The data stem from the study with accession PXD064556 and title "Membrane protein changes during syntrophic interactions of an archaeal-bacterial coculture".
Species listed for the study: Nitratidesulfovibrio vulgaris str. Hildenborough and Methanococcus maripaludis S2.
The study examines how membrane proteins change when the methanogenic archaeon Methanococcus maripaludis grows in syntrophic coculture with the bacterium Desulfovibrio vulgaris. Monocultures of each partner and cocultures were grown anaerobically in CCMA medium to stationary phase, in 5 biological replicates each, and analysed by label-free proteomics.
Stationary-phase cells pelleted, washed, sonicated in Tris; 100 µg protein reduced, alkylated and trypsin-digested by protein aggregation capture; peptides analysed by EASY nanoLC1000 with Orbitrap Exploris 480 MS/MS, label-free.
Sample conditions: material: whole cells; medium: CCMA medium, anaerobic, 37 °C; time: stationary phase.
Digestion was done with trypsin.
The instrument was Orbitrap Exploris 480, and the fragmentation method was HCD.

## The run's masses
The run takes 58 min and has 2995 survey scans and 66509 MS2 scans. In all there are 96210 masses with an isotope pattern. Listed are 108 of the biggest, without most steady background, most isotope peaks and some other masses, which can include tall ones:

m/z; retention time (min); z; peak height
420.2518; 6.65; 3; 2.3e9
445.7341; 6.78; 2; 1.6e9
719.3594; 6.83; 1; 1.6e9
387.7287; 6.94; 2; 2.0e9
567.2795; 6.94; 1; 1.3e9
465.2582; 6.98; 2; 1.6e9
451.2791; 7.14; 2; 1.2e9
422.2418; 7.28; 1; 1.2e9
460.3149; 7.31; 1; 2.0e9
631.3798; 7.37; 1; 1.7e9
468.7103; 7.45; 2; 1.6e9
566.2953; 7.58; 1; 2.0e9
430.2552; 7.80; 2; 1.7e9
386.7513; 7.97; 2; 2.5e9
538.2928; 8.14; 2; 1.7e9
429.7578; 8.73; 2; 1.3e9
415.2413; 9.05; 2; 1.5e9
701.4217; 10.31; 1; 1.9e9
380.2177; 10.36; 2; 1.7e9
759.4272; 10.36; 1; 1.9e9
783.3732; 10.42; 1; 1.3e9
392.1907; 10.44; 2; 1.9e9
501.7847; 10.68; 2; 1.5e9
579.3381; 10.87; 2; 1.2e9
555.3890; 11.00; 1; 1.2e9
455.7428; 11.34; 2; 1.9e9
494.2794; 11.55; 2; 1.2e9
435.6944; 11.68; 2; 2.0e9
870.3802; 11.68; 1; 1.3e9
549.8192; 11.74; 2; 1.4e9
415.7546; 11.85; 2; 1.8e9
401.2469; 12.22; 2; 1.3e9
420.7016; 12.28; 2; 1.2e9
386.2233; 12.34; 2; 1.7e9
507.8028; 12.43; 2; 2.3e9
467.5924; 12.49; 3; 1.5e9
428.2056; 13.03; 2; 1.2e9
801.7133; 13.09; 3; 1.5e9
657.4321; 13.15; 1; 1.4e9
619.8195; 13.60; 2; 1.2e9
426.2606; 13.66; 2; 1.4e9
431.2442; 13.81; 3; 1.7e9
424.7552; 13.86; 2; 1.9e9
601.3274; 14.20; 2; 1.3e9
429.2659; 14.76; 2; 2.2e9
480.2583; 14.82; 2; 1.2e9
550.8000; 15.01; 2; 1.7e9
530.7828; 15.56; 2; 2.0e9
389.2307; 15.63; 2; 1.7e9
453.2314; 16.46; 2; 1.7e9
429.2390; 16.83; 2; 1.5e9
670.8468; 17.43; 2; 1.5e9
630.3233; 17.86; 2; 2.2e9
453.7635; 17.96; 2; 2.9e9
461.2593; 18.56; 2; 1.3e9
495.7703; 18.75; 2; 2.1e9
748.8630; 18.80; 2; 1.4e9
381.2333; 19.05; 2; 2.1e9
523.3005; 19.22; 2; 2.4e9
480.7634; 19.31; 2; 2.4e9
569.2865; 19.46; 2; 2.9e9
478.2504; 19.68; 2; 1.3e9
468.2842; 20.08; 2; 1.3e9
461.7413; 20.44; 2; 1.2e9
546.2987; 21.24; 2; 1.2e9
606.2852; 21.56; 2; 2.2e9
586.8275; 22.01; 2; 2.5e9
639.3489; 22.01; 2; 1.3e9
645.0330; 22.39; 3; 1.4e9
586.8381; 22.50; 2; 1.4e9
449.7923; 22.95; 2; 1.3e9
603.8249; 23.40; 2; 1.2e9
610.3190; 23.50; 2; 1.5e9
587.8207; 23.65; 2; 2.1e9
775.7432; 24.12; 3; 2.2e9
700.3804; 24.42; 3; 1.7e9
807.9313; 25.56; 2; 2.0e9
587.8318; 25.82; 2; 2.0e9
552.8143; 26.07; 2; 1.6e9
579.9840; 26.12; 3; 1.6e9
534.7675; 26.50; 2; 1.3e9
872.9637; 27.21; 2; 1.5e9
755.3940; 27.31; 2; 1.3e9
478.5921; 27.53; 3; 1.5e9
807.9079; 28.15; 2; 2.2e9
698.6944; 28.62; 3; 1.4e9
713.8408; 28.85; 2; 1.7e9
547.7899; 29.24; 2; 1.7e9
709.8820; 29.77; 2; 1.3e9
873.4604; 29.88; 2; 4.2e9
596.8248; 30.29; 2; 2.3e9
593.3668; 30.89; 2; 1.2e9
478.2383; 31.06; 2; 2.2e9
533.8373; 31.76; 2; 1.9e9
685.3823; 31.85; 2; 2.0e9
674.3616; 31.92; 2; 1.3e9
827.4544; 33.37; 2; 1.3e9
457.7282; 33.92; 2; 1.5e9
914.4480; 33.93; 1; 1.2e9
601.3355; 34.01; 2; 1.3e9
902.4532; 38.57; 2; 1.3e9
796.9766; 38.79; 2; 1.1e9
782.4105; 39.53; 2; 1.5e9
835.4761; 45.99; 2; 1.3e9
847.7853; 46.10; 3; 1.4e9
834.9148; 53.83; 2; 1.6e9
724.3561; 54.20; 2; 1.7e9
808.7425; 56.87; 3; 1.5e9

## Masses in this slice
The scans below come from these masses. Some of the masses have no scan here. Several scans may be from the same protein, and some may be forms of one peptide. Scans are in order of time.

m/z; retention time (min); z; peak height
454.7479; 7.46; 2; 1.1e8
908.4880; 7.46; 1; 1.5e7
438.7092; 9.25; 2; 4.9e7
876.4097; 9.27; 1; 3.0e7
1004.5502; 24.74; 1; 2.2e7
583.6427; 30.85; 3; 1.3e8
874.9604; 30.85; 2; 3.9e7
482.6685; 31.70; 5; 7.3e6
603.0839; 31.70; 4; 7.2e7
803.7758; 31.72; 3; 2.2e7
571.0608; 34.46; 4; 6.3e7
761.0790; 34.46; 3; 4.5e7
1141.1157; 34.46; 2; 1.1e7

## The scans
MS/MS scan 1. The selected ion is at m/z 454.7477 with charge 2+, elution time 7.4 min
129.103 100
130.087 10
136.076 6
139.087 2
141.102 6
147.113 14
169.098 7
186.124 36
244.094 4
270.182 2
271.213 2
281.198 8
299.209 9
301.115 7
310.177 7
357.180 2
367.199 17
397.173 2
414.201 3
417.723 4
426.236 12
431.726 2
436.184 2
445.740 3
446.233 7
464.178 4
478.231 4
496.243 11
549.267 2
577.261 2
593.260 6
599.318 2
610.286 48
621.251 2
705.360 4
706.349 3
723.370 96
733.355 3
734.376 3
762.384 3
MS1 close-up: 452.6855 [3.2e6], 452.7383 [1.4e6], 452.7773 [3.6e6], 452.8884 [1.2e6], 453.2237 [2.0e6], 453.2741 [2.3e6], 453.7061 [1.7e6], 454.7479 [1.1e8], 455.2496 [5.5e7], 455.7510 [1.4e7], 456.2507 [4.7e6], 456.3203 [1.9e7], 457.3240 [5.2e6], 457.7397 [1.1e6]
ID: GKINEGYK, firm, 99%
Source protein: Amino acid ABC transporter, periplasmic amino acid-binding protein (DVU_0386, Q72F29, Nitratidesulfovibrio vulgaris)
Annotation: y1-H2O (129.103); y6 (723.370); y5 (610.286); b2 (186.124); y3 (367.199); y1 (147.113); y7 2+ (426.236); y4 (496.243); y1-NH3 (130.087); b3 (299.209); b3-H2O (281.198); b2-NH3 (169.098); NEG internal (301.115); precursor-NH3 2+ (446.233); y2 (310.177); imm Y (136.076); y5-NH3 (593.260); y4-H2O (478.231); y7-NH3 2+ (417.723); NE internal (244.094); y6-H2O (705.360); NEGY internal (464.178); b7 (762.384); INEG internal (414.201); y6-NH3 (706.349); precursor-H2O 2+ (445.740); b6 (599.318); INE internal (357.180); a3 (271.213)

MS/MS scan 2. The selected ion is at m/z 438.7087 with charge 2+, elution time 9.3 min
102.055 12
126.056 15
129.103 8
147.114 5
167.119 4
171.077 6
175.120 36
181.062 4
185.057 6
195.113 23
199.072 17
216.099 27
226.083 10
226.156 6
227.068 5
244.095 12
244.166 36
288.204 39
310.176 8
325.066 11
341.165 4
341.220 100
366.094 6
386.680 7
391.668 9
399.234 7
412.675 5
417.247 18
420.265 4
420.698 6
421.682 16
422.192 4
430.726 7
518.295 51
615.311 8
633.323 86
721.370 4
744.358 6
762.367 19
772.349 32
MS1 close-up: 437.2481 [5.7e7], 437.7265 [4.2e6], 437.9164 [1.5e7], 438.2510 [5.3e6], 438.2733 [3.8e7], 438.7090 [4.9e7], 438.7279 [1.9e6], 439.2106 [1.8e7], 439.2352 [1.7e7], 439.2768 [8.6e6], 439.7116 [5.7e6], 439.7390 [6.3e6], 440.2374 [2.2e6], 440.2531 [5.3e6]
ID: NEDTELR, firm, 99%
Source protein: Amino acid ABC transporter, periplasmic amino acid-binding protein (DVU_0386, Q72F29, Nitratidesulfovibrio vulgaris)
Annotation: y5 (633.323); y4 (518.295); y2 (288.204); y1 (175.120); a2 (216.099); y6 (762.367); y3 (417.247); b2 (244.095); imm E (102.055); b2-H2O (226.083); y5-H2O (615.311); y3-H2O (399.234); y6-H2O (744.358); b2-NH3 (227.068)

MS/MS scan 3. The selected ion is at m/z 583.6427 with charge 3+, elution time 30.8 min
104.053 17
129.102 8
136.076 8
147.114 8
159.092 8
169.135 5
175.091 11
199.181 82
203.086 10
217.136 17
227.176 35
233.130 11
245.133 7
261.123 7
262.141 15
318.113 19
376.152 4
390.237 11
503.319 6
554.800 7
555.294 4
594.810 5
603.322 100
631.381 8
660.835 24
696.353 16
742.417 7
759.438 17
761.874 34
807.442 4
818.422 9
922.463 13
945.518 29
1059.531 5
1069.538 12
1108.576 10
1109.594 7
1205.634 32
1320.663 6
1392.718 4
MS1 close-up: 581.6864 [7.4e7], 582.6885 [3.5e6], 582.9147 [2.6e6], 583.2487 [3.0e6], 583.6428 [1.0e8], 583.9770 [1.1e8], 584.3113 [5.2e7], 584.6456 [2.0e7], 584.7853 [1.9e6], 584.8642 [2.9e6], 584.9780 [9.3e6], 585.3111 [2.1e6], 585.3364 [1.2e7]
ID: LLMADPYWQQLKDK, firm, 99%
Source protein: Amino acid ABC transporter, periplasmic amino acid-binding protein (DVU_0386, Q72F29, Nitratidesulfovibrio vulgaris)
Annotation: y9 2+ (603.322); a2 (199.181); b2 (227.176); y12 2+ (761.874); y9 (1205.634); y7 (945.518); y10 2+ (660.835); MAD internal (318.113); LM-CO internal (217.136); imm M (104.053); y6 (759.438); y11 2+ (696.353); y2 (262.141); PY-CO internal (233.130); y3 (390.237); MA-CO internal (175.091); y8 (1108.576); MA internal (203.086); y13 2+ (818.422); y1-H2O (129.102); y5 (631.381); y1 (147.114); imm Y (136.076); imm W (159.092); y6-NH3 (742.417); PY internal (261.123); y8 2+ (554.800); LM internal (245.133); y4 (503.319); y10 (1320.663); y9-NH3 2+ (594.810); DPY internal (376.152)

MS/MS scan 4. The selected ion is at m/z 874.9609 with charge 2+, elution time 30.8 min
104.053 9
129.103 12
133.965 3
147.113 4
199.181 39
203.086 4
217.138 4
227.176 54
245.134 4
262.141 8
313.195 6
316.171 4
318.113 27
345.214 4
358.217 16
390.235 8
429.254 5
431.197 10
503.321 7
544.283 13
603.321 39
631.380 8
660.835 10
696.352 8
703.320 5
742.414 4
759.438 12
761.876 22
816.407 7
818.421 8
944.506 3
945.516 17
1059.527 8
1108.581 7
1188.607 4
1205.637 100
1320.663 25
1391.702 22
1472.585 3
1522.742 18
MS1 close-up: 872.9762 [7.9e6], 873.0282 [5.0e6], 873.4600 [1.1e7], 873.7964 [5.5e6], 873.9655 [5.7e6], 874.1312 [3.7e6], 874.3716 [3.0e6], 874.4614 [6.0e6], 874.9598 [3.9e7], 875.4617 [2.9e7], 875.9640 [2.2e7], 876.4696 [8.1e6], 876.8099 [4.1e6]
Same neutral mass as scan 3, in a different charge state and at about the same time. The peaks in common include scan 3's y8, y9, y9 2+, y10, y10 2+, y11 2+, y12 2+ and y13 2+.
ID: LLMADPYWQQLKDK, firm, 99%
Source protein: Amino acid ABC transporter, periplasmic amino acid-binding protein (DVU_0386, Q72F29, Nitratidesulfovibrio vulgaris)
Annotation: y9 (1205.637); b2 (227.176); a2 (199.181); y9 2+ (603.321); MAD internal (318.113); y10 (1320.663); y11 (1391.702); y12 2+ (761.876); y12 (1522.742); y7 (945.516); b3 (358.217); b5 (544.283); y1-H2O (129.103); y6 (759.438); y10 2+ (660.835); LMAD internal (431.197); imm M (104.053); y2 (262.141); y11 2+ (696.352); y13 2+ (818.421); y5 (631.380); y3 (390.235); PYWQQL internal (816.407); y4 (503.321); y8 (1108.581); PYWQQ internal (703.320); b4 (429.254); y9-NH3 (1188.607); y1 (147.113); MA internal (203.086); LM internal (245.134); LMA internal (316.171); y6-NH3 (742.414); LM-CO internal (217.138)

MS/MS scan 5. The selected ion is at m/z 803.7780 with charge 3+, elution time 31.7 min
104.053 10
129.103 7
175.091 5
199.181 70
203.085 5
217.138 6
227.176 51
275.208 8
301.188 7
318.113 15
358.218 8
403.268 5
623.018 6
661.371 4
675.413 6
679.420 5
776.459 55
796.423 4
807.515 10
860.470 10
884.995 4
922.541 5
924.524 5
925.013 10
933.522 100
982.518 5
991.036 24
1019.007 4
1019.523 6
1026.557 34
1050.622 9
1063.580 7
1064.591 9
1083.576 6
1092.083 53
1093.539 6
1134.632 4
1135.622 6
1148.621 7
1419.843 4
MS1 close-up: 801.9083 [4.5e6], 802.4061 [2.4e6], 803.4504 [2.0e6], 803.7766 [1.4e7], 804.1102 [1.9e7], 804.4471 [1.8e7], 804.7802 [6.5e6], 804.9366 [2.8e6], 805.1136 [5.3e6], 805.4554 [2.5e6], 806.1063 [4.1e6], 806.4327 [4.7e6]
Compared with scan 4, this peptide measures about 660.40 Da heavier. The peaks in common include scan 4's b2 and b3. Moved by the same mass, divided by the ion's charge: that scan's y1 to 807.515 (y6 here), y2 to 922.541 (y7 here), y3 to 1050.622 (y8 here), y6 to 1419.843 (y11 here), y9 2+ to 933.522 (y14 2+ here).
ID: LLMADPYWQQLKDKYLQKK, firm, 99%
Source protein: Amino acid ABC transporter, periplasmic amino acid-binding protein (DVU_0386, Q72F29, Nitratidesulfovibrio vulgaris)
Annotation: y14 2+ (933.522); a2 (199.181); y17 2+ (1092.083); b2 (227.176); y16 2+ (1026.557); y15 2+ (991.036); MAD internal (318.113); imm M (104.053); y14-NH3 2+ (925.013); y6 (807.515); y8 (1050.622); b3 (358.218); y2 (275.208); y1-H2O (129.103); y18 2+ (1148.621); y17-NH3 2+ (1083.576); y7 (922.541); y5 (679.420); y15-NH3 2+ (982.518); y3 (403.268); MA-CO internal (175.091); MA internal (203.085); y14-H2O 2+ (924.524); y13 2+ (884.995); y11 (1419.843)

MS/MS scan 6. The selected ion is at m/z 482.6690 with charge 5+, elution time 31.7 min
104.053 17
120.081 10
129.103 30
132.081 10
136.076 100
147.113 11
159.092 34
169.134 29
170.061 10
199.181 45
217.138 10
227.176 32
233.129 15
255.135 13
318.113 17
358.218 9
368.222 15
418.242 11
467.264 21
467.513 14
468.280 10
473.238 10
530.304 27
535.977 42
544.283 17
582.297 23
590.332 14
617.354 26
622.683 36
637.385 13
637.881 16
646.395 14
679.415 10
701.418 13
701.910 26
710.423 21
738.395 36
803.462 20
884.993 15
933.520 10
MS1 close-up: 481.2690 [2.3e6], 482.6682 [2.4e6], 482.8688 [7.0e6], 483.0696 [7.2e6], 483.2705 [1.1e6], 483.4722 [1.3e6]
The same neutral mass as scan 5, at another charge and at about the same time. Recurring here: scan 5's b2, b3, y5, y13 2+ and y14 2+.
ID: LLMADPYWQQLKDKYLQKK, firm, 99%
Source protein: Amino acid ABC transporter, periplasmic amino acid-binding protein (DVU_0386, Q72F29, Nitratidesulfovibrio vulgaris)
Annotation: imm Y (136.076); a2 (199.181); y12 3+ (535.977); y14 3+ (622.683); imm W (159.092); b2 (227.176); y1-H2O (129.103); y11-NH3 2+ (701.910); y11 2+ (710.423); y12 2+ (803.462); imm M (104.053); b5 (544.283); MAD internal (318.113); y10-NH3 2+ (637.881); y13 2+ (884.993); y10 2+ (646.395); y13 3+ (590.332); y11-H2O 2+ (701.418); y10-H2O 2+ (637.385); y1 (147.113); y5 (679.415); y14 2+ (933.520); b3 (358.218)

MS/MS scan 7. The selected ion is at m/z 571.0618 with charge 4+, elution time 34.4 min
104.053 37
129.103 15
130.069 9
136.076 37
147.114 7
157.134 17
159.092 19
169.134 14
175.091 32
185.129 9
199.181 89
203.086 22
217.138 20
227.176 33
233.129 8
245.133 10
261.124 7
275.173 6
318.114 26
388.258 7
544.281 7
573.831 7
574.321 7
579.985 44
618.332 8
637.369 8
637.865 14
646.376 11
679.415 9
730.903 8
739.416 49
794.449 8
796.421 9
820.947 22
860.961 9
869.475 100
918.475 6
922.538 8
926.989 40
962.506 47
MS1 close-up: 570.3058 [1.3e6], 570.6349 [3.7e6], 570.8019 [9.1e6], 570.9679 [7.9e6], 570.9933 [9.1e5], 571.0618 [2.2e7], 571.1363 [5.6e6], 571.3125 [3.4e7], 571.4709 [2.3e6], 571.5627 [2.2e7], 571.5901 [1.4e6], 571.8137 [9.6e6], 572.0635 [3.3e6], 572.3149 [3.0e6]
Against scan 6, the neutral mass is about 128.09 Da lighter. The peaks in common include that scan's b2, b5 and y1. Shifted by that mass, divided by the ion's charge: scan 6's y11 2+ to 646.376 (y10 2+ here), y12 2+ to 739.416 (y11 2+ here), y13 2+ to 820.947 (y12 2+ here), y14 2+ to 869.475 (y13 2+ here), y14 3+ to 579.985 (y13 3+ here).
ID: LLMADPYWQQLKDKYLQK, firm, 99%
Source protein: Amino acid ABC transporter, periplasmic amino acid-binding protein (DVU_0386, Q72F29, Nitratidesulfovibrio vulgaris)
Annotation: y13 2+ (869.475); a2 (199.181); y11 2+ (739.416); y15 2+ (962.506); y13 3+ (579.985); y14 2+ (926.989); imm M (104.053); imm Y (136.076); b2 (227.176); MA-CO internal (175.091); MAD internal (318.114); y12 2+ (820.947); MA internal (203.086); LM-CO internal (217.138); imm W (159.092); y1-H2O (129.103); y10-NH3 2+ (637.865); y10 2+ (646.376); LM internal (245.133); y13-NH3 2+ (860.961); y5 (679.415); y14 3+ (618.332); y7 (922.538); y11-NH3 2+ (730.903); PY-CO internal (233.129); y10-H2O 2+ (637.369); y6 (794.449); PY internal (261.124); b5 (544.281); y9-NH3 2+ (573.831); y1 (147.114); y3 (388.258); y2 (275.173); y14-NH3 2+ (918.475)

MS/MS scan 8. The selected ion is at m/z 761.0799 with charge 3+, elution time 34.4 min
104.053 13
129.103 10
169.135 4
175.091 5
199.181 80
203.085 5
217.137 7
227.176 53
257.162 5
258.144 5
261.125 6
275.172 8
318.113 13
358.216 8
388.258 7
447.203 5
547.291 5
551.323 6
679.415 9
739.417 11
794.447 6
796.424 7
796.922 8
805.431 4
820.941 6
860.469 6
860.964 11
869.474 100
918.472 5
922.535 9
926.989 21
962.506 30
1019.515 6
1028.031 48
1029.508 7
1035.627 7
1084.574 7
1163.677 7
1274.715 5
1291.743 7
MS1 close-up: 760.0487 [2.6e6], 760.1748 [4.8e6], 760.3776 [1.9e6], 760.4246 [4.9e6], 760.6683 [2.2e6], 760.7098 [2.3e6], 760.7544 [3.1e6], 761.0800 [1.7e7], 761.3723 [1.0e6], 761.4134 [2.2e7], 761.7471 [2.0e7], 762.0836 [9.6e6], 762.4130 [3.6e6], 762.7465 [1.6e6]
Same neutral mass as scan 7, in a different charge state and at about the same time. Shared peaks include that scan's y5, y6, y7, y11 2+, y12 2+, y13 2+, y14 2+ and y15 2+.
ID: LLMADPYWQQLKDKYLQK, firm, 99%
Source protein: Amino acid ABC transporter, periplasmic amino acid-binding protein (DVU_0386, Q72F29, Nitratidesulfovibrio vulgaris)
Annotation: y13 2+ (869.474); a2 (199.181); b2 (227.176); y16 2+ (1028.031); y15 2+ (962.506); y14 2+ (926.989); imm M (104.053); MAD internal (318.113); y11 2+ (739.417); y13-NH3 2+ (860.964); y1-H2O (129.103); y5 (679.415); y7 (922.535); y2 (275.172); b3 (358.216); y3 (388.258); y10 (1291.743); y17 2+ (1084.574); y9 (1163.677); y8 (1035.627); y16-NH3 2+ (1019.515); y4 (551.323); y13-H2O 2+ (860.469); y6 (794.447); y12 2+ (820.941); PY internal (261.125); y2-H2O (257.162); y2-NH3 (258.144); MA-CO internal (175.091); MA internal (203.085); PYW internal (447.203); y14-NH3 2+ (918.472); y10-NH3 (1274.715)

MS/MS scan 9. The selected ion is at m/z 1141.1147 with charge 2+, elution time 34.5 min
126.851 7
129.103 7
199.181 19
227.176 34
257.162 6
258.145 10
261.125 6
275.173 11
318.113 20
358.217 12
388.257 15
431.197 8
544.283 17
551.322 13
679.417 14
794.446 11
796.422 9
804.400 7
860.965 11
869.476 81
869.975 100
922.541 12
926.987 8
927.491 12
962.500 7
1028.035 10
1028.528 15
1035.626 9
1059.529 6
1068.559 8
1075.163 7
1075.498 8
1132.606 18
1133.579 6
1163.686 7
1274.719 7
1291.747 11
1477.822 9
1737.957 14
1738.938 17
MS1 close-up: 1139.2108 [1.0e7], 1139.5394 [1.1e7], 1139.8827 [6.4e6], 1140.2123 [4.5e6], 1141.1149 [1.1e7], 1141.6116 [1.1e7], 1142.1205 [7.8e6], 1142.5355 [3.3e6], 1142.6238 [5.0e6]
The same neutral mass as scan 8, in a different charge state and at about the same time. The peaks in common include that scan's y7, y8, y9, y10, y13 2+, y14 2+, y15 2+ and y16 2+.
ID: LLMADPYWQQLKDKYLQK, firm, 99%
Source protein: Amino acid ABC transporter, periplasmic amino acid-binding protein (DVU_0386, Q72F29, Nitratidesulfovibrio vulgaris)
Annotation: y13 2+ isotope (869.975); y13 2+ (869.476); b2 (227.176); MAD internal (318.113); a2 (199.181); precursor-NH3 2+ (1132.606); b5 (544.283); y16 2+ isotope (1028.528); y3 (388.257); y5 (679.417); y4 (551.322); b3 (358.217); y14 2+ isotope (927.491); y7 (922.541); y2 (275.173); y13-NH3 2+ (860.965); y6 (794.446); y10 (1291.747); y2-NH3 (258.145); y16 2+ (1028.035); y8 (1035.626); y11 (1477.822); LMAD internal (431.197); y14 2+ (926.987); y9 (1163.686); y1-H2O (129.103); b7 (804.400); y10-NH3 (1274.719); y15 2+ (962.500); y2-H2O (257.162); PY internal (261.125)

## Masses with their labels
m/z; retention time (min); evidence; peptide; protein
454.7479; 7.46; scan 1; GKINEGYK; Amino acid ABC transporter, periplasmic amino acid-binding protein (Q72F29)
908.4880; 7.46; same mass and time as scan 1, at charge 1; GKINEGYK; Amino acid ABC transporter, periplasmic amino acid-binding protein (Q72F29)
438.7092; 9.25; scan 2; NEDTELR; Amino acid ABC transporter, periplasmic amino acid-binding protein (Q72F29)
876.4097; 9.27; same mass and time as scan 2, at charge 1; NEDTELR; Amino acid ABC transporter, periplasmic amino acid-binding protein (Q72F29)
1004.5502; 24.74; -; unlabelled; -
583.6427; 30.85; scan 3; LLMADPYWQQLKDK; Amino acid ABC transporter, periplasmic amino acid-binding protein (Q72F29)
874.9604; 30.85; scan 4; LLMADPYWQQLKDK; Amino acid ABC transporter, periplasmic amino acid-binding protein (Q72F29)
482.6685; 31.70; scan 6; LLMADPYWQQLKDKYLQKK; Amino acid ABC transporter, periplasmic amino acid-binding protein (Q72F29)
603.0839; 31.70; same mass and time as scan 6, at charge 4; LLMADPYWQQLKDKYLQKK; Amino acid ABC transporter, periplasmic amino acid-binding protein (Q72F29)
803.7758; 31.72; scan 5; LLMADPYWQQLKDKYLQKK; Amino acid ABC transporter, periplasmic amino acid-binding protein (Q72F29)
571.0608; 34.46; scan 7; LLMADPYWQQLKDKYLQK; Amino acid ABC transporter, periplasmic amino acid-binding protein (Q72F29)
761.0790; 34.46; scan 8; LLMADPYWQQLKDKYLQK; Amino acid ABC transporter, periplasmic amino acid-binding protein (Q72F29)
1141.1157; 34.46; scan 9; LLMADPYWQQLKDKYLQK; Amino acid ABC transporter, periplasmic amino acid-binding protein (Q72F29)

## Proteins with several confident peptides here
- Scans 1, 2, 3, 4, 5, 6, 7, 8 and 9: 5 peptides of Amino acid ABC transporter, periplasmic amino acid-binding protein (DVU_0386, Q72F29, Nitratidesulfovibrio vulgaris). These scans cover residues 216-249 of its 249 residues.